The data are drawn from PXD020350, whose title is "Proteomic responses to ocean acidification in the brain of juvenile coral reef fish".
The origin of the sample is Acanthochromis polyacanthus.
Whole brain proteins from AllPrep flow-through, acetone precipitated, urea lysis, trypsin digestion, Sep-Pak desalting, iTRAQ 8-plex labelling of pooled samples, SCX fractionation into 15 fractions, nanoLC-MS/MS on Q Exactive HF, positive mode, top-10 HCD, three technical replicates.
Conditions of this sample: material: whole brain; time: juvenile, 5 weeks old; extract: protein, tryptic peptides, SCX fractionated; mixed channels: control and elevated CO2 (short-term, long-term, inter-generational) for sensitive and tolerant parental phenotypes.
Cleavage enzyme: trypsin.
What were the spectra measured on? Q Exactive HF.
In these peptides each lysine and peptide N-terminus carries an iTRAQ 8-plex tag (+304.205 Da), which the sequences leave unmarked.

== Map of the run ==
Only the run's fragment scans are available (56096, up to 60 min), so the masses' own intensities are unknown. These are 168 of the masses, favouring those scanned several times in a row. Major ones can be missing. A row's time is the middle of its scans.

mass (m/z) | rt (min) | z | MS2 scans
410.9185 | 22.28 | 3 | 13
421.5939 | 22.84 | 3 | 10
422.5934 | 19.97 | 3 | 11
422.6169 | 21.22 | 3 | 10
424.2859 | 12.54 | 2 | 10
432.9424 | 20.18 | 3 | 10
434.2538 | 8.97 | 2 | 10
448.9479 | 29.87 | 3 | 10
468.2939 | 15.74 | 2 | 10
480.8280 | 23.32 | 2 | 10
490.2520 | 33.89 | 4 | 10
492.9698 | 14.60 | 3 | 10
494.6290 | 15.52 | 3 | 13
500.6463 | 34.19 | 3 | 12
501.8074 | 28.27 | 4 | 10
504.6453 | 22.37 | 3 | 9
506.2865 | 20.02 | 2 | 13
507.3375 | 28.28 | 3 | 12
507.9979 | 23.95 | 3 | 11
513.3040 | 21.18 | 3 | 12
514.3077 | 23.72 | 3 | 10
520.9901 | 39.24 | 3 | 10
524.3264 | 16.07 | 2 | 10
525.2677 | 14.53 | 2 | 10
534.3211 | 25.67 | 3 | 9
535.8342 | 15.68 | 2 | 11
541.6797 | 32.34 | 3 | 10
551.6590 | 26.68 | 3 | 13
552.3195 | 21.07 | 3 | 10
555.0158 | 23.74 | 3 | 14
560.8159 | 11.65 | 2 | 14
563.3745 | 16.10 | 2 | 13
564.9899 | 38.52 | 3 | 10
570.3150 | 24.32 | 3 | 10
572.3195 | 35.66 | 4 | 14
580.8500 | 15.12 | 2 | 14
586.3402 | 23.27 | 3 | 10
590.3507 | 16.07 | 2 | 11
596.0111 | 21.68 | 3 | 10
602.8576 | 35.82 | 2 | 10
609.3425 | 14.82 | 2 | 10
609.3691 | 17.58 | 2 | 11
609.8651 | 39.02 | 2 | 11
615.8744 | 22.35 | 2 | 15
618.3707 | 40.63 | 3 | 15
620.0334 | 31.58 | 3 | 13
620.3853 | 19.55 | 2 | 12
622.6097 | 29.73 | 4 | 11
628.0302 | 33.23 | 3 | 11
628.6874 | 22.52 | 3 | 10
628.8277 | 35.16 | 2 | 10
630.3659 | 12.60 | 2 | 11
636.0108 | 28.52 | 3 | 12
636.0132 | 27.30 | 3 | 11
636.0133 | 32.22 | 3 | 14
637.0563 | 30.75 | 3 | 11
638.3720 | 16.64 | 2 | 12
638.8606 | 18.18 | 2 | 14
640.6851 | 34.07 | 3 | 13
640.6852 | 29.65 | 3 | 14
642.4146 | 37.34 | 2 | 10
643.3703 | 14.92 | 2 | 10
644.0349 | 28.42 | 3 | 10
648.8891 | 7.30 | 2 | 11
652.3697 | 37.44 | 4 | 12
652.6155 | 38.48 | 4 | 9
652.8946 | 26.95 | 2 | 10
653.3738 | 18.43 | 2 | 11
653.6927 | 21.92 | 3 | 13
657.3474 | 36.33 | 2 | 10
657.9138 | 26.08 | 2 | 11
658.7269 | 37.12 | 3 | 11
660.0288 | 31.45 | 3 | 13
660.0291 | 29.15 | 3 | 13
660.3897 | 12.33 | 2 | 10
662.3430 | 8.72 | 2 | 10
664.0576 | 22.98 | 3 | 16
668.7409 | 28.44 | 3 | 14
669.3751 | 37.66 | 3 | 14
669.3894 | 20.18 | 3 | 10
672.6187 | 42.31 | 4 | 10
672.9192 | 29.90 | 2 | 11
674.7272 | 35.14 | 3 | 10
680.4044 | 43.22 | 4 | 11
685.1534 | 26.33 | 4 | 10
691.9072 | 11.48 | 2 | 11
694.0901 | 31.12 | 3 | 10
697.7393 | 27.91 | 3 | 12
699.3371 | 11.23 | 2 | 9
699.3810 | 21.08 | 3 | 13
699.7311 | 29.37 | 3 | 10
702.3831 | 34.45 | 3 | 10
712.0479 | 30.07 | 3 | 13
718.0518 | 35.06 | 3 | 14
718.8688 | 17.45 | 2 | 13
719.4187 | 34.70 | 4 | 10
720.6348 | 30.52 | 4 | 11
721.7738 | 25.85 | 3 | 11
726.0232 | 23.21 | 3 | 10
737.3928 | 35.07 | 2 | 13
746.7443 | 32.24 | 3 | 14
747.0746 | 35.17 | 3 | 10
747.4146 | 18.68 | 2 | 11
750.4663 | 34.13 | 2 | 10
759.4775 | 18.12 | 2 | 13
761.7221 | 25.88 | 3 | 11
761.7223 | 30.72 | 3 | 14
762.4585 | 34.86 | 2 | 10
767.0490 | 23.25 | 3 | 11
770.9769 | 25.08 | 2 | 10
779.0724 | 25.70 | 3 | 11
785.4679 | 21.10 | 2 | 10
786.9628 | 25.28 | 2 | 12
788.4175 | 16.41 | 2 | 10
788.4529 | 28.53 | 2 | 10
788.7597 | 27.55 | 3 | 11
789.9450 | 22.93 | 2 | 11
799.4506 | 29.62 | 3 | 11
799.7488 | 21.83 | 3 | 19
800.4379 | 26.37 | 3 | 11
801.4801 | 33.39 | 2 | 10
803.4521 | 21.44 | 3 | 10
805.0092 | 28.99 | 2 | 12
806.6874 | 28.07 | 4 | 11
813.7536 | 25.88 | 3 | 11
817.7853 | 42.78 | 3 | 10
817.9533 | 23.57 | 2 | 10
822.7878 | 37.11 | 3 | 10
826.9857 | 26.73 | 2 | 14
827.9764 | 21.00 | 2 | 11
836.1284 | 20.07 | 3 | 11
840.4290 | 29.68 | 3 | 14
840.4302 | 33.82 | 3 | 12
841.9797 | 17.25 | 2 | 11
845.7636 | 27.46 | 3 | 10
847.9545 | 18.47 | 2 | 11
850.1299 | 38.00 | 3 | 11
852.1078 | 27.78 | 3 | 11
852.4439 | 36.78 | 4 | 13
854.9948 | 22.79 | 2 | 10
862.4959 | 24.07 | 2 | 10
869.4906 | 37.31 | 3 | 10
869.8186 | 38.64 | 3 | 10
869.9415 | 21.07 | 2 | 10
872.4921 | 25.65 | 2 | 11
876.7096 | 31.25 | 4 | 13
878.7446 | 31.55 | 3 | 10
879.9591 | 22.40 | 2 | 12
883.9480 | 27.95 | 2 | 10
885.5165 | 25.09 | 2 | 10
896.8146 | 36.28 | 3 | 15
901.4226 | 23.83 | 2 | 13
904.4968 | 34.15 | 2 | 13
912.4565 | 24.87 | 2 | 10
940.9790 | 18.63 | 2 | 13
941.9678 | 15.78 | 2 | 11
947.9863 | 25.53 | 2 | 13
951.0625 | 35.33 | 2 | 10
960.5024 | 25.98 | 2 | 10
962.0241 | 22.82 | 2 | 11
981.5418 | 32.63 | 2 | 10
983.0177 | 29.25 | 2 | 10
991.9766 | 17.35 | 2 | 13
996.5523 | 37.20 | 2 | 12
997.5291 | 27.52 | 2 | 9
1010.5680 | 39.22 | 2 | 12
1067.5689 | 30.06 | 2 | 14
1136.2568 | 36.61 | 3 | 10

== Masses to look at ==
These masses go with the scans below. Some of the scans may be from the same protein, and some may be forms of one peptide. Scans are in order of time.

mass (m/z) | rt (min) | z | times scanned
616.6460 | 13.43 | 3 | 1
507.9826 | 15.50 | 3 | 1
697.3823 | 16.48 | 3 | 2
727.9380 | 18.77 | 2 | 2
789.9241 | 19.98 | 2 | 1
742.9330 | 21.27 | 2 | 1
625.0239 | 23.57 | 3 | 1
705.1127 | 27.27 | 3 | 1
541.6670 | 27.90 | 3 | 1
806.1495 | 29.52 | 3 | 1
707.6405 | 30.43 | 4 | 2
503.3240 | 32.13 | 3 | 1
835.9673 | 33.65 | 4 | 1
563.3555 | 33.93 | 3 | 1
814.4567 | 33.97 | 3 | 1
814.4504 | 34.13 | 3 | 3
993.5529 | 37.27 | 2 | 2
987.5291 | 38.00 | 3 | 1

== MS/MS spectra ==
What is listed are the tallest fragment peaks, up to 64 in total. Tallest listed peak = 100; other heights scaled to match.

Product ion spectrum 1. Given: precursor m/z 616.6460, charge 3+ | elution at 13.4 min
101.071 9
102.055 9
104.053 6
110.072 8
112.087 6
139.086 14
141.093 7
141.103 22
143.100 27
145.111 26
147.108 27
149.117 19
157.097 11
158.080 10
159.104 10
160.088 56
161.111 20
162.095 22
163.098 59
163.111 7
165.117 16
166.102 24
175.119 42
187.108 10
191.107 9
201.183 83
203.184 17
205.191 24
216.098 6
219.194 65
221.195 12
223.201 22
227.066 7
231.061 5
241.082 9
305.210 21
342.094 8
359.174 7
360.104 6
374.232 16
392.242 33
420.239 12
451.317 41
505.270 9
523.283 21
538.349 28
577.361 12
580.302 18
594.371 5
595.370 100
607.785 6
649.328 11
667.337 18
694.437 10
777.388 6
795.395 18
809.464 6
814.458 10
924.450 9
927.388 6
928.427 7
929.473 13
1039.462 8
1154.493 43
Matches:
* SMGSQEDDVGSK (99%)
Protein: COP9 signalosome complex subunit 3 (A0A3Q1GAV8)
Peaks accounted for: 595.370 -> y3; 1154.493 -> b8; 451.317 -> y1; 392.242 -> b1; 538.349 -> y2; 305.210 -> cleaved tag; 523.283 -> b2; 795.395 -> b5; 580.302 -> b3; 667.337 -> b4; 577.361 -> y3-H2O; 649.328 -> b4-H2O; 694.437 -> y4; 505.270 -> b2-H2O; 102.055 -> Imm-E; 101.071 -> Imm-Q; 342.094 -> internal EDD-H2O; 1039.462 -> b7; 104.053 -> Imm-M; 809.464 -> y5; 777.388 -> b5-H2O; 360.104 -> internal EDD

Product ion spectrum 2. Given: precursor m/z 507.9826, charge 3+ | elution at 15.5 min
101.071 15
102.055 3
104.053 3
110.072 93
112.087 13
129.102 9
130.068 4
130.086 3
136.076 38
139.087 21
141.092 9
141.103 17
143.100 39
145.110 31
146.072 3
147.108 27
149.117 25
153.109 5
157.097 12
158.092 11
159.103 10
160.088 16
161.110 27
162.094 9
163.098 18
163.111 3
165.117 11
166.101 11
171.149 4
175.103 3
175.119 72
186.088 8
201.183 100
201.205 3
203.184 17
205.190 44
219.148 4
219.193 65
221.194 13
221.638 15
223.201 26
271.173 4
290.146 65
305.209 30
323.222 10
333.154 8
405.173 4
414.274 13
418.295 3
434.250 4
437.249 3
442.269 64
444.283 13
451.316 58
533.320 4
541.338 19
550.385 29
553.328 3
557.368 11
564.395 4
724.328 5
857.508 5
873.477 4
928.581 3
Matches:
* HVFGQVVK (99%)
Protein: Coronin (A0A3Q1EP06)
Peaks accounted for: 110.072 -> Imm-H; 442.269 -> b1; 451.316 -> y1; 305.209 -> cleaved tag; 550.385 -> y2; 541.338 -> b2; 101.071 -> Imm-Q; 221.638 -> b1^2; 414.274 -> a1; 333.154 -> internal FGQ; 873.477 -> b5; 271.173 -> b2^2; 437.249 -> b5^2

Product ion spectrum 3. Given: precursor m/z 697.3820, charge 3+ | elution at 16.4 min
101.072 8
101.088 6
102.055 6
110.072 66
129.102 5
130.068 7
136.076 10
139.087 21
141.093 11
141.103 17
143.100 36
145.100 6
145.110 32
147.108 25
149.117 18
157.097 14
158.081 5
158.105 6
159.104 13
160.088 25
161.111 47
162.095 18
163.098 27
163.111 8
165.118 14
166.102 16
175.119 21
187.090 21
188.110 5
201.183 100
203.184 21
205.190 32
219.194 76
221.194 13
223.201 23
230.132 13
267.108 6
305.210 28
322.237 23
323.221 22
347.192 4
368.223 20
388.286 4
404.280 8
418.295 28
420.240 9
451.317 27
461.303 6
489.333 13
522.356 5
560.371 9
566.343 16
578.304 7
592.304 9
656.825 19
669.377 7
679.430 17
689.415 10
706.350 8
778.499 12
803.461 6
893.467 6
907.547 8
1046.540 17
Matches:
* LAAENQDHEVIKD (99%)
Protein: Cytochrome c oxidase assembly protein COX14 homolog (A0A3Q1GJN4)
Peaks accounted for: 110.072 -> Imm-H; 418.295 -> b1; 305.210 -> cleaved tag; 656.825 -> b9^2; 679.430 -> y3; 1046.540 -> b7; 566.343 -> y2; 489.333 -> b2; 778.499 -> y4; 689.415 -> b4; 592.304 -> b8^2; 560.371 -> b3; 706.350 -> b10^2; 101.072 -> Imm-Q; 907.547 -> y5; 803.461 -> b5; 102.055 -> Imm-E

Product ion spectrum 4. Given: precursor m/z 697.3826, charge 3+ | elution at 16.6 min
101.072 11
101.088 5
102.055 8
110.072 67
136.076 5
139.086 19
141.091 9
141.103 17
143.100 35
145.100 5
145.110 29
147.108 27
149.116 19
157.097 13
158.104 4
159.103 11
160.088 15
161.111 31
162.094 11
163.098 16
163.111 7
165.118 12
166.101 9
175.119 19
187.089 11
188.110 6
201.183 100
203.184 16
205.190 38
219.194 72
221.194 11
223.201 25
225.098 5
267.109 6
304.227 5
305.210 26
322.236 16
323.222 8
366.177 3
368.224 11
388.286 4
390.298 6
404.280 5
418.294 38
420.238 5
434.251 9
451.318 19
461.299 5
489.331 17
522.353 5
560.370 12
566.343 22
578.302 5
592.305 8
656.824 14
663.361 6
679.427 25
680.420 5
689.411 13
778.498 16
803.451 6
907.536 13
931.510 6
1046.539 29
Same precursor as scan 3 and at about the same time. The peaks in common include scan 3's b5, b7, b8^2, b9^2, y2, y3, y4 and y5.
Matches:
* LAAENQDHEVIKD (99%)
Protein: Cytochrome c oxidase assembly protein COX14 homolog (A0A3Q1GJN4)
Peaks accounted for: 110.072 -> Imm-H; 418.294 -> b1; 1046.539 -> b7; 305.210 -> cleaved tag; 679.427 -> y3; 566.343 -> y2; 489.331 -> b2; 778.498 -> y4; 656.824 -> b9^2; 907.536 -> y5; 689.411 -> b4; 560.370 -> b3; 101.072 -> Imm-Q; 592.305 -> b8^2; 102.055 -> Imm-E; 803.451 -> b5; 931.510 -> b6; 390.298 -> a1; 366.177 -> internal HEV

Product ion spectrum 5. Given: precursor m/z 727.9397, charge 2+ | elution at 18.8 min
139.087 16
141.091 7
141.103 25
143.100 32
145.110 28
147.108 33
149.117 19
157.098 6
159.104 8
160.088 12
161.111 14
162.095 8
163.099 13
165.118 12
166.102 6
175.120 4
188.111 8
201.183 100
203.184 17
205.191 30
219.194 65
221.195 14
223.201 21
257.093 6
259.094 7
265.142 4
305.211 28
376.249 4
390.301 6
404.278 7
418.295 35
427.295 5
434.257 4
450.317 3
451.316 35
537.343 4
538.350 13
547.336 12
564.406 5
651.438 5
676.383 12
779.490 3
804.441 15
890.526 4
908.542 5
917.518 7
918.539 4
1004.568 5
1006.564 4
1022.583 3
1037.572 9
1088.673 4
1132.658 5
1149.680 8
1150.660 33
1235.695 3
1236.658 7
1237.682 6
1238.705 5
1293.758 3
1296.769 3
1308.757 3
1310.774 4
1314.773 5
Matches:
* LEEQISK (99%)
Protein: Coronin (A0A3Q1EP06)
Peaks accounted for: 418.295 -> b1; 451.316 -> y1; 305.211 -> cleaved tag; 804.441 -> b4; 538.350 -> y2; 547.336 -> b2; 676.383 -> b3; 1037.572 -> y6; 917.518 -> b5; 390.301 -> a1; 651.438 -> y3; 1004.568 -> b6; 908.542 -> y5; 890.526 -> y5-H2O; 779.490 -> y4

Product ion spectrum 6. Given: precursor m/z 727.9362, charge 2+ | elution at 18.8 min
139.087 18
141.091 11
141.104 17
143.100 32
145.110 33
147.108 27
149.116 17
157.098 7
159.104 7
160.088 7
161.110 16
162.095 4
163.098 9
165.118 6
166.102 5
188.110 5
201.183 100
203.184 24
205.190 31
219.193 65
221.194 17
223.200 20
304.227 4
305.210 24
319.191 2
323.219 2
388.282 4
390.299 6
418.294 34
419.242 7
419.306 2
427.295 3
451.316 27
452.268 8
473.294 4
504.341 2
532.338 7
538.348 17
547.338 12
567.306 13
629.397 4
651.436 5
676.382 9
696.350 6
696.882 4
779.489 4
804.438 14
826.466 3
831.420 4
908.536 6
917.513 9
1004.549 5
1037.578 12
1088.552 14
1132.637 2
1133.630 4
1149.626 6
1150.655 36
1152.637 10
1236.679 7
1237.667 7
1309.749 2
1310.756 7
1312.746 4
The same precursor as scan 5 and at about the same time. Shared peaks include scan 5's b5, b6, y1, y2, y3, y4, y5 and y6.
Matches:
* LEEQISK (99%)
Protein: Coronin (A0A3Q1EP06)
Peaks accounted for: 418.294 -> b1; 451.316 -> y1; 305.210 -> cleaved tag; 538.348 -> y2; 804.438 -> b4; 547.338 -> b2; 1037.578 -> y6; 676.382 -> b3; 917.513 -> b5; 390.299 -> a1; 908.536 -> y5; 1004.549 -> b6; 651.436 -> y3; 779.489 -> y4

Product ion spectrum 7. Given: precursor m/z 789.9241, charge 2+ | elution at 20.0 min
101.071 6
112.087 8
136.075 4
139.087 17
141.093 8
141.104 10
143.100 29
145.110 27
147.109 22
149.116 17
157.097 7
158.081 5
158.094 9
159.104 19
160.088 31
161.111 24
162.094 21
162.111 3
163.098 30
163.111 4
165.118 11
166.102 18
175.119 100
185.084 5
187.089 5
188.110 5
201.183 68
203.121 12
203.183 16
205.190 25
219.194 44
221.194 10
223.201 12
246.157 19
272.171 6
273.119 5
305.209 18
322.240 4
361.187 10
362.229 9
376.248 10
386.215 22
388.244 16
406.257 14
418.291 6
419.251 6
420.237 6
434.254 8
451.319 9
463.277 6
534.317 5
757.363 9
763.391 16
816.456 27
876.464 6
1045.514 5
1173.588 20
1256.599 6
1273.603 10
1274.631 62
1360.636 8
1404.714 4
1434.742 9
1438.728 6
Matches:
* TGANDLQTLADR (99%)
Protein: 3'(2'),5'-bisphosphate nucleotidase 1 (A0A3Q1HAR8)
Peaks accounted for: 175.119 -> y1; 816.456 -> y7; 1173.588 -> y11; 305.209 -> cleaved tag; 763.391 -> b5; 406.257 -> b1; 361.187 -> y3; 158.094 -> y1-NH3; 112.087 -> Imm-R-NH3; 876.464 -> b6; 463.277 -> b2; 101.071 -> Imm-Q; 273.119 -> y2-NH3; 1045.514 -> y9; 534.317 -> b3; 1404.714 -> b11

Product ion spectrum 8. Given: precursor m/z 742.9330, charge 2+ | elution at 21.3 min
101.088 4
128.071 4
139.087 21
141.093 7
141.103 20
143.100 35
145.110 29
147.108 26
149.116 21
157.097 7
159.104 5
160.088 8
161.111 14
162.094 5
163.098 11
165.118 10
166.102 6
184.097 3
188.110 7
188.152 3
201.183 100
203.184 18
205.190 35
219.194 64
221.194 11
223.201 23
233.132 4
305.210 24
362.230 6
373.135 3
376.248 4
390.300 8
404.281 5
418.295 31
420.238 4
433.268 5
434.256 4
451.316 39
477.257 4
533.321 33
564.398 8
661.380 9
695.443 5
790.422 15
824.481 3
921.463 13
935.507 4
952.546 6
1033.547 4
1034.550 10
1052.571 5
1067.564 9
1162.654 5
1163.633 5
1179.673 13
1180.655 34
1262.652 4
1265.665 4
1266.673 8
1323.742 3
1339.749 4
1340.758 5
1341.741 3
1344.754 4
Matches:
* IDQEMLK (99%)
Protein: COP9 signalosome complex subunit 3 (A0A3Q1GAV8)
Peaks accounted for: 451.316 -> y1; 533.321 -> b2; 418.295 -> b1; 305.210 -> cleaved tag; 790.422 -> b4; 921.463 -> b5; 1034.550 -> b6; 1067.564 -> y6; 661.380 -> b3; 390.300 -> a1; 564.398 -> y2; 952.546 -> y5; 695.443 -> y3; 935.507 -> y5-NH3; 824.481 -> y4; 373.135 -> internal DQE

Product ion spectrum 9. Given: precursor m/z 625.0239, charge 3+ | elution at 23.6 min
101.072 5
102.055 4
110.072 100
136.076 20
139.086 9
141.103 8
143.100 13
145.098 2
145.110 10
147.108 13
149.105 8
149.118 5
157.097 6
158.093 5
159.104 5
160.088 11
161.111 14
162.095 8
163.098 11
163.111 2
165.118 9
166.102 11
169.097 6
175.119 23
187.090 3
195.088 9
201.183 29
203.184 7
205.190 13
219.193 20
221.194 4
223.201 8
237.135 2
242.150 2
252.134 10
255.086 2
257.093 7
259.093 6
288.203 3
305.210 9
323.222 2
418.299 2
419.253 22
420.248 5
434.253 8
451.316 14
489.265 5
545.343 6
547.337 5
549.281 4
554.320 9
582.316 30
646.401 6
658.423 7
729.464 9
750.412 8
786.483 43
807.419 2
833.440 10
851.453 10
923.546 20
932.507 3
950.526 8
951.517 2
Matches:
* NYPATVHGALLSGLR (99%)
Protein: Lysine-specific histone demethylase (A0A3Q1F6K6)
Peaks accounted for: 110.072 -> Imm-H; 786.483 -> y8; 582.316 -> b2; 175.119 -> y1; 419.253 -> b1; 923.546 -> y9; 136.076 -> Imm-Y; 851.453 -> b5; 833.440 -> b5-H2O; 554.320 -> a2; 729.464 -> y7; 195.088 -> internal HG; 750.412 -> b4; 141.103 -> internal PA-CO; 950.526 -> b6; 658.423 -> y6; 169.097 -> internal PA; 545.343 -> y5; 158.093 -> y1-NH3; 932.507 -> b6-H2O; 288.203 -> y2; 242.150 -> internal GAL; 237.135 -> internal VH

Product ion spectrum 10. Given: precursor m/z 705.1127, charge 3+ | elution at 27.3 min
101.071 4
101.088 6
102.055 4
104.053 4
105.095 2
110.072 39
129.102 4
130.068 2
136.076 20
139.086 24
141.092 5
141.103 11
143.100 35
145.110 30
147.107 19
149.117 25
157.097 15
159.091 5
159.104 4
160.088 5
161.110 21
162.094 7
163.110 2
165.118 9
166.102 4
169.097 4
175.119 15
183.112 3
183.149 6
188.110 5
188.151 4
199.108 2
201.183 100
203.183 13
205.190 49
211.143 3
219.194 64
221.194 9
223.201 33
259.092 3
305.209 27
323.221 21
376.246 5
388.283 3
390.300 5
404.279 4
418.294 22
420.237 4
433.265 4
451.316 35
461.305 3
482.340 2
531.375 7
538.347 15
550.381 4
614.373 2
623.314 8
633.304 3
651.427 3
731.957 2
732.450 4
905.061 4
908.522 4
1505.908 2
Against scan 5, the neutral mass is about 658.45 Da heavier. The peaks in common include that scan's b1, y1, y2, y3 and y5.
Matches:
* ILKLEEQISK (90%)
Protein: Coronin (A0A3Q1EP06)
Peaks accounted for: 451.316 -> y1; 305.209 -> cleaved tag; 418.294 -> b1; 538.347 -> y2; 531.375 -> b2; 390.300 -> a1; 101.071 -> Imm-Q; 908.522 -> y5; 102.055 -> Imm-E; 651.427 -> y3; 731.957 -> b7^2; 482.340 -> b3^2

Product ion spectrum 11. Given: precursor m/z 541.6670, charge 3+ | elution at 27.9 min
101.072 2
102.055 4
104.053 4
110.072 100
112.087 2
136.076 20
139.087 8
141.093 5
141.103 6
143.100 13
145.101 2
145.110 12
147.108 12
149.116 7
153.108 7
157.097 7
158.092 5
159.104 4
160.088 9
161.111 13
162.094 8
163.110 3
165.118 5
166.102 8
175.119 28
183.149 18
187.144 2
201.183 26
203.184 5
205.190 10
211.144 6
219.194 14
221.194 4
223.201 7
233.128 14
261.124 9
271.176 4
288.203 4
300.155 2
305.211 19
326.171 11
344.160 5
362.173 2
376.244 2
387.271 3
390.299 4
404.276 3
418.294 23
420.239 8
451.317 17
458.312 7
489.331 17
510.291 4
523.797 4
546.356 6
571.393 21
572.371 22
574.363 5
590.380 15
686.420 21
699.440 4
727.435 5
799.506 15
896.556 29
Matches:
* IATHPLDLAVLR (99%)
Protein: Bromodomain adjacent to zinc finger domain, 2A (A0A3Q1EFQ3)
Peaks accounted for: 110.072 -> Imm-H; 896.556 -> y8; 175.119 -> y1; 418.294 -> b1; 572.371 -> b3-H2O; 571.393 -> y5; 686.420 -> y6; 305.211 -> cleaved tag; 183.149 -> internal PL-CO; 489.331 -> b2; 799.506 -> y7; 590.380 -> b3; 326.171 -> internal PLD; 458.312 -> y4; 211.144 -> internal PL; 158.092 -> y1-NH3; 727.435 -> b4; 288.203 -> y2; 271.176 -> y2-NH3; 390.299 -> a1; 510.291 -> internal PLDLA; 387.271 -> y3; 112.087 -> Imm-R-NH3; 300.155 -> internal DLA

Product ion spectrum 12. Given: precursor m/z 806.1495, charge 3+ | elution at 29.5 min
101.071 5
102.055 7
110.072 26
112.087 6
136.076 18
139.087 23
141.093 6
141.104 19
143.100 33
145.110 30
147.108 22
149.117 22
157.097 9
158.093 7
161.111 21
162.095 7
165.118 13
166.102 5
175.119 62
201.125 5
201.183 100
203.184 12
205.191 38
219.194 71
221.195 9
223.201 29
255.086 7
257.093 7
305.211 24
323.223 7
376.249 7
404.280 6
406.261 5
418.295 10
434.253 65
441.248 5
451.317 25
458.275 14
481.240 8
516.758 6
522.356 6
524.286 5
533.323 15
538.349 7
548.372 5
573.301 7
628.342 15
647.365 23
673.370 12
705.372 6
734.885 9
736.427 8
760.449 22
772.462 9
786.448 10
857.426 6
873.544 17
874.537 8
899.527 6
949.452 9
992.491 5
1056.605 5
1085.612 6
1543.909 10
Matches:
* EVNLLPDKLLSQPSVR (99%)
Protein: Protein-serine/threonine kinase (A0A3Q1GFM9)
Peaks accounted for: 434.253 -> b1; 175.119 -> y1; 305.211 -> cleaved tag; 647.365 -> b3; 760.449 -> b4; 873.544 -> b5; 533.323 -> b2; 458.275 -> y4; 673.370 -> y6; 786.448 -> y7; 1543.909 -> y11; 772.462 -> y11^2; 158.093 -> y1-NH3; 102.055 -> Imm-E; 899.527 -> y8; 1085.612 -> b7; 112.087 -> Imm-R-NH3; 406.261 -> a1; 101.071 -> Imm-Q; 441.248 -> y4-NH3

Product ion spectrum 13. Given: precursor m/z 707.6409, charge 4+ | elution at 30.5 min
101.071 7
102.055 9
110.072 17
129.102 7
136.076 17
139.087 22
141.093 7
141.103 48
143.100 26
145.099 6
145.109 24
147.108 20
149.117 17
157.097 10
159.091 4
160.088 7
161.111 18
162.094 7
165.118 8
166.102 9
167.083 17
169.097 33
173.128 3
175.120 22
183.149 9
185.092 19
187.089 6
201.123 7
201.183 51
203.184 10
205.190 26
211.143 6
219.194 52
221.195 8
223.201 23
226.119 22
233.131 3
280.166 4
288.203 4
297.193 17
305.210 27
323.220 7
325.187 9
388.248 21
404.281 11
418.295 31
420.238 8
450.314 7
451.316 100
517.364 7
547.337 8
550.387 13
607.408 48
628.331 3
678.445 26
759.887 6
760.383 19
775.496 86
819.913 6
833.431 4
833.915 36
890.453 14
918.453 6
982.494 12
Matches: unassigned

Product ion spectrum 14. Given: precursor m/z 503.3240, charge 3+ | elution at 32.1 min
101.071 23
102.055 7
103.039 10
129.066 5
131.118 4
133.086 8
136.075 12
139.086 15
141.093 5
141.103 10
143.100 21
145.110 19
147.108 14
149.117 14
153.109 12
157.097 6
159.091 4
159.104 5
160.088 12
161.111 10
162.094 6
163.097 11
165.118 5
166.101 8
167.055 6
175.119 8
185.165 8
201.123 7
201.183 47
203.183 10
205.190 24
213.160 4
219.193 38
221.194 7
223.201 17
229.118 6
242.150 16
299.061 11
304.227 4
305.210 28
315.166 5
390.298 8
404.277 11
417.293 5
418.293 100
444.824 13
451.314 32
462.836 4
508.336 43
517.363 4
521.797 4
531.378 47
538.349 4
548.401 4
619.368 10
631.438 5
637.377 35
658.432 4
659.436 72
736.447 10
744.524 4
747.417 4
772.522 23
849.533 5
Matches:
* IIQLVEGK (99%)
Protein: 3'(2'),5'-bisphosphate nucleotidase 1 (A0A3Q1HAR8)
Peaks accounted for: 418.293 -> b1; 659.436 -> b3; 531.378 -> b2; 508.336 -> y2; 637.377 -> y3; 451.314 -> y1; 305.210 -> cleaved tag; 101.071 -> Imm-Q; 772.522 -> b4; 242.150 -> internal IQ; 619.368 -> y3-H2O; 736.447 -> y4; 185.165 -> internal LV-CO; 390.298 -> a1; 201.123 -> internal VE-CO; 102.055 -> Imm-E; 229.118 -> internal VE; 631.438 -> a3; 849.533 -> y5; 213.160 -> internal LV; 744.524 -> a4

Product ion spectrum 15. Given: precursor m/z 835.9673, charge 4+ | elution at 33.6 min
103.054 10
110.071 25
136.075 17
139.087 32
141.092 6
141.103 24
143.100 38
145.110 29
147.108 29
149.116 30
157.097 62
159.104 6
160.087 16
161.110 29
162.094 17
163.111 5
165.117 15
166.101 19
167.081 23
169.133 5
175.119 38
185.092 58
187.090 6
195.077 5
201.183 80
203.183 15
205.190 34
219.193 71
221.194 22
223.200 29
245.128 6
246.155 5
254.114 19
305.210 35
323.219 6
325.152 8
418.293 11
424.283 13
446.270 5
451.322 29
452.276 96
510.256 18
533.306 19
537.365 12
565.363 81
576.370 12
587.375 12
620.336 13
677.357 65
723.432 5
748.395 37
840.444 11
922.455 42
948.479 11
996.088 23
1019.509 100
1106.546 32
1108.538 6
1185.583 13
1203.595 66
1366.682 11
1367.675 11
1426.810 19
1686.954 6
Matches:
* FLPGKPVLGSGTLDFPSPSSAGSSSLAR (99%)
Protein: NFU1 iron-sulfur cluster scaffold homolog, mitochondrial (A0A3Q1FKI4)
Peaks accounted for: 1019.509 -> y11; 452.276 -> b1; 565.363 -> b2; 1203.595 -> y13; 677.357 -> y7; 157.097 -> internal PS-CO; 185.092 -> internal PS; 922.455 -> y10; 175.119 -> y1; 748.395 -> y8; 305.210 -> cleaved tag; 1106.546 -> y12; 167.081 -> internal PS-H2O; 996.088 -> b14^2; 533.306 -> y5; 510.256 -> y11^2; 620.336 -> y6; 1185.583 -> y13-H2O; 424.283 -> a1; 576.370 -> b5^2; 537.365 -> a2; 245.128 -> internal FP; 246.155 -> y2; 446.270 -> y4

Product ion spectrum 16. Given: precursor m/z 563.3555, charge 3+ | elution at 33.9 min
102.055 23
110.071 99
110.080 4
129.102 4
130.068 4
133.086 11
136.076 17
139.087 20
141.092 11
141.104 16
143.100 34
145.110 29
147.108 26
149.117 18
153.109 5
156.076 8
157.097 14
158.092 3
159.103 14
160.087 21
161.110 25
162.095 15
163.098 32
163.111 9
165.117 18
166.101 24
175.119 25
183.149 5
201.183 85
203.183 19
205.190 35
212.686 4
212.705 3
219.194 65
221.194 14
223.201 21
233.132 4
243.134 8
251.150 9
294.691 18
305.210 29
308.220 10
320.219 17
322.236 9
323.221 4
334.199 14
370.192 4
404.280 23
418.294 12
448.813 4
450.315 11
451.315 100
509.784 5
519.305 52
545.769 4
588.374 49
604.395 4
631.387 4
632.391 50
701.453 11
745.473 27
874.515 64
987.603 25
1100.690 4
Matches:
* VDILELLHK (99%)
Protein: Eukaryotic translation initiation factor 4E nuclear import factor 1 (A0A3Q1FHX3)
Peaks accounted for: 451.315 -> y1; 110.071 -> Imm-H; 874.515 -> b5; 519.305 -> b2; 632.391 -> b3; 588.374 -> y2; 305.210 -> cleaved tag; 745.473 -> b4; 987.603 -> b6; 404.280 -> b1; 102.055 -> Imm-E; 294.691 -> y2^2; 701.453 -> y3; 604.395 -> a3; 1100.690 -> b7

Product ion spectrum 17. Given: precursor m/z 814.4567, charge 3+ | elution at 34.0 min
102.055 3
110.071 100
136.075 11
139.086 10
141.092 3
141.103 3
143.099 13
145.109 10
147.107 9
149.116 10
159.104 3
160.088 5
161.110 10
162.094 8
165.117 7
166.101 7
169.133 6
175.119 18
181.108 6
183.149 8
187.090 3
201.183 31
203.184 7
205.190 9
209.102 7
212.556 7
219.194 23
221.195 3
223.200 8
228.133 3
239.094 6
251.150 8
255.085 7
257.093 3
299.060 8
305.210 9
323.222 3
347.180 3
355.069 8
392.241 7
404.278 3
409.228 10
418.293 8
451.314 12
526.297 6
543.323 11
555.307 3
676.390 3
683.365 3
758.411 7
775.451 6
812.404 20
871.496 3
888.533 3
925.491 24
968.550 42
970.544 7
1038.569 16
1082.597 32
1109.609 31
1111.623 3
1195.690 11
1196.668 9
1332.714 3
Matches:
* SYQELIAHLNPISQPLASR (99%)
Protein: H/ACA ribonucleoprotein complex subunit 2 (A0A3Q1G2Q8)
Peaks accounted for: 110.071 -> Imm-H; 968.550 -> y9; 1082.597 -> y10; 1109.609 -> b7; 925.491 -> b5; 812.404 -> b4; 175.119 -> y1; 1038.569 -> b6; 136.075 -> Imm-Y; 1195.690 -> y11; 543.323 -> y5; 305.210 -> cleaved tag; 251.150 -> internal HL; 758.411 -> y7; 209.102 -> internal AH; 392.241 -> b1; 181.108 -> internal AH-CO; 526.297 -> y5-NH3; 102.055 -> Imm-E; 683.365 -> b3; 555.307 -> b2; 228.133 -> internal LN; 871.496 -> y8

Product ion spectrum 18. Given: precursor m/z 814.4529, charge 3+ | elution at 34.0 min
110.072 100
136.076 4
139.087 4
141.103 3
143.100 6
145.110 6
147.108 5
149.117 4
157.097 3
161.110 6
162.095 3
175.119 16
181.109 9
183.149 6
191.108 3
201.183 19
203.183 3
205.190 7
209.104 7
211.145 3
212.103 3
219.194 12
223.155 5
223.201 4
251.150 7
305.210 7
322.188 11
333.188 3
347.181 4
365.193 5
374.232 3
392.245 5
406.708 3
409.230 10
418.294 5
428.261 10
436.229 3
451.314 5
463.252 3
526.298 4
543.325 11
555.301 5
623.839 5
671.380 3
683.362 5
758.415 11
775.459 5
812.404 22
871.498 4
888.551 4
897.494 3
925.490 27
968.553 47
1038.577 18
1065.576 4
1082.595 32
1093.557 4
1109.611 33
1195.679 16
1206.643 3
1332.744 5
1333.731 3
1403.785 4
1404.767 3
The same precursor as scan 17 and at about the same time. The peaks in common include that scan's b7, y1, y5, y7, y8, y9, y10 and y11.
Matches:
* SYQELIAHLNPISQPLASR (99%)
Protein: H/ACA ribonucleoprotein complex subunit 2 (A0A3Q1G2Q8)
Peaks accounted for: 110.072 -> Imm-H; 968.553 -> y9; 1109.611 -> b7; 1082.595 -> y10; 925.490 -> b5; 812.404 -> b4; 1038.577 -> b6; 1195.679 -> y11; 175.119 -> y1; 758.415 -> y7; 322.188 -> internal IAH; 543.325 -> y5; 428.261 -> y4-H2O; 181.109 -> internal AH-CO; 209.104 -> internal AH; 251.150 -> internal HL; 305.210 -> cleaved tag; 183.149 -> internal PI-CO; 1332.744 -> y12; 392.245 -> b1; 683.362 -> b3; 223.155 -> internal HL-CO; 623.839 -> b8^2; 365.193 -> internal HLN; 871.498 -> y8; 136.076 -> Imm-Y; 1065.576 -> y10-NH3; 526.298 -> y5-NH3; 1403.785 -> y13; 436.229 -> internal AHLN; 211.145 -> internal PI; 212.103 -> internal NP; 671.380 -> y6; 333.188 -> y3; 897.494 -> a5

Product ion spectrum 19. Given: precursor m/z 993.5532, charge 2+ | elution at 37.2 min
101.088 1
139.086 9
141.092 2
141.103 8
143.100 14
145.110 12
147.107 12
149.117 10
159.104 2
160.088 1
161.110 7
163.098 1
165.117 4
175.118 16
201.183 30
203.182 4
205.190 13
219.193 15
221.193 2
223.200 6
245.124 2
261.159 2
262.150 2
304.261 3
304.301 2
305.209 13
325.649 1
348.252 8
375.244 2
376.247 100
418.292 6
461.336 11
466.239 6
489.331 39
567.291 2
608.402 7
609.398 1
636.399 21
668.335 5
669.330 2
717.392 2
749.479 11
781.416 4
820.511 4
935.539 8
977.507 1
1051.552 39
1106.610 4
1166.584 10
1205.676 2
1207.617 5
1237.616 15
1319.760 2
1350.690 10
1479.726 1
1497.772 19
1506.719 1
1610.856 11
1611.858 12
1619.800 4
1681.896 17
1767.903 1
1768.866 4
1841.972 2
Matches:
* AIFLADGNVLTTGFSR (99%)
Protein: Coronin (A0A3Q1EP06)
Peaks accounted for: 376.247 -> b1; 1051.552 -> y10; 489.331 -> b2; 636.399 -> b3; 1497.772 -> y14; 175.118 -> y1; 1237.616 -> y12; 305.209 -> cleaved tag; 1611.858 -> y15 M+1; 749.479 -> b4; 461.336 -> a2; 1610.856 -> y15; 1350.690 -> y13; 1166.584 -> y11; 935.539 -> b6; 348.252 -> a1; 608.402 -> a3; 466.239 -> y4; 668.335 -> y6; 781.416 -> y7; 820.511 -> b5; 1106.610 -> b8; 1205.676 -> b9; 262.150 -> y2; 245.124 -> y2-NH3; 261.159 -> internal IF; 567.291 -> y5; 977.507 -> y9-NH3

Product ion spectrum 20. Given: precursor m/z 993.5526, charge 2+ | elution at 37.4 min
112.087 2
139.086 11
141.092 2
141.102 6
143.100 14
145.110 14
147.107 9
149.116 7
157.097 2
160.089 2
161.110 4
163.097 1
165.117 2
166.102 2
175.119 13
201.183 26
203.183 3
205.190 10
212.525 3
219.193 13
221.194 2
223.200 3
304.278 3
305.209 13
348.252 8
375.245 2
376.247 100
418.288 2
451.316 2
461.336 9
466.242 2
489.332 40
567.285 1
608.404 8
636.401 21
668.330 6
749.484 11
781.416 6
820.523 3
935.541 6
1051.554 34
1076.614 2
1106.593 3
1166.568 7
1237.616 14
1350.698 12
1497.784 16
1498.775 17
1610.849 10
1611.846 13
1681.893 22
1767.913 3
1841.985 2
The same precursor as scan 19 and at about the same time. Shared peaks include scan 19's y6, y7, y10, y11, y12, y13, y14 and y15.
Matches:
* AIFLADGNVLTTGFSR (99%)
Protein: Coronin (A0A3Q1EP06)
Peaks accounted for: 376.247 -> b1; 489.332 -> b2; 1051.554 -> y10; 636.401 -> b3; 1498.775 -> y14 M+1; 1497.784 -> y14; 1237.616 -> y12; 305.209 -> cleaved tag; 1611.846 -> y15 M+1; 175.119 -> y1; 1350.698 -> y13; 749.484 -> b4; 1610.849 -> y15; 461.336 -> a2; 608.404 -> a3; 348.252 -> a1; 1166.568 -> y11; 935.541 -> b6; 781.416 -> y7; 668.330 -> y6; 820.523 -> b5; 1106.593 -> b8; 466.242 -> y4; 112.087 -> Imm-R-NH3; 567.285 -> y5

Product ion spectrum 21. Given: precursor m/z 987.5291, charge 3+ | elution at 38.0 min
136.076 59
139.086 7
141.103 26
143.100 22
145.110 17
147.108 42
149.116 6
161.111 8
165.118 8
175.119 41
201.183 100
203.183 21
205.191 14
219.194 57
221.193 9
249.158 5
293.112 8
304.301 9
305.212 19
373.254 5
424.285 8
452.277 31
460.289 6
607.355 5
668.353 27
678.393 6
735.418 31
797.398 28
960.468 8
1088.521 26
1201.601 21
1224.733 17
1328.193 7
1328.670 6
Matches: not identified

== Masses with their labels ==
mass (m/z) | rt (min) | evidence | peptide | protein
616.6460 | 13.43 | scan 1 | SMGSQEDDVGSK | COP9 signalosome complex subunit 3 (A0A3Q1GAV8)
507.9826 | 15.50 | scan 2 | HVFGQVVK | Coronin (A0A3Q1EP06)
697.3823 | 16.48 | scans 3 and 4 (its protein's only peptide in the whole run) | LAAENQDHEVIKD | Cytochrome c oxidase assembly protein COX14 homolog (A0A3Q1GJN4) (rests on one peptide)
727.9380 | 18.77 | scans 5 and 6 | LEEQISK | Coronin (A0A3Q1EP06)
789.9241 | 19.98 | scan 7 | TGANDLQTLADR | 3'(2'),5'-bisphosphate nucleotidase 1 (A0A3Q1HAR8)
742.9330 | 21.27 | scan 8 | IDQEMLK | COP9 signalosome complex subunit 3 (A0A3Q1GAV8)
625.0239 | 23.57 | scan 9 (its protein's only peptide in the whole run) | NYPATVHGALLSGLR | Lysine-specific histone demethylase (A0A3Q1F6K6) (rests on one peptide)
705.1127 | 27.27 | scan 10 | ILKLEEQISK | Coronin (A0A3Q1EP06)
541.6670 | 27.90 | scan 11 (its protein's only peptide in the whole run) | IATHPLDLAVLR | Bromodomain adjacent to zinc finger domain, 2A (A0A3Q1EFQ3) (rests on one peptide)
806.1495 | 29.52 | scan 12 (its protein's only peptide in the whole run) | EVNLLPDKLLSQPSVR | Protein-serine/threonine kinase (A0A3Q1GFM9) (rests on one peptide)
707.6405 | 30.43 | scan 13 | unassigned | -
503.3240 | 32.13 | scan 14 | IIQLVEGK | 3'(2'),5'-bisphosphate nucleotidase 1 (A0A3Q1HAR8)
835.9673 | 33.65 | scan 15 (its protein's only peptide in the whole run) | FLPGKPVLGSGTLDFPSPSSAGSSSLAR | NFU1 iron-sulfur cluster scaffold homolog, mitochondrial (A0A3Q1FKI4) (rests on one peptide)
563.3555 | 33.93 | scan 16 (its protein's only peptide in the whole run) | VDILELLHK | Eukaryotic translation initiation factor 4E nuclear import factor 1 (A0A3Q1FHX3) (rests on one peptide)
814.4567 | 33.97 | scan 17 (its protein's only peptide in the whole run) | SYQELIAHLNPISQPLASR | H/ACA ribonucleoprotein complex subunit 2 (A0A3Q1G2Q8) (rests on one peptide)
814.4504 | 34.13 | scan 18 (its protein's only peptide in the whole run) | SYQELIAHLNPISQPLASR | H/ACA ribonucleoprotein complex subunit 2 (A0A3Q1G2Q8) (rests on one peptide)
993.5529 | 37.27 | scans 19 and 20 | AIFLADGNVLTTGFSR | Coronin (A0A3Q1EP06)
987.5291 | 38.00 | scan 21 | unassigned | -

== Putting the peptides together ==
- Scans 1 and 8: 2 peptides of COP9 signalosome complex subunit 3 (A0A3Q1GAV8). These scans cover residues 376-382 and 407-418 of its 423 residues.
- Scans 2, 5, 6, 10, 19 and 20: 4 peptides of Coronin (A0A3Q1EP06). These scans cover residues 66-73, 278-293 and 515-524 of its 527 residues.
- Scans 7 and 14: 2 peptides of 3'(2'),5'-bisphosphate nucleotidase 1 (A0A3Q1HAR8). These scans cover residues 41-52 and 253-260 of its 337 residues.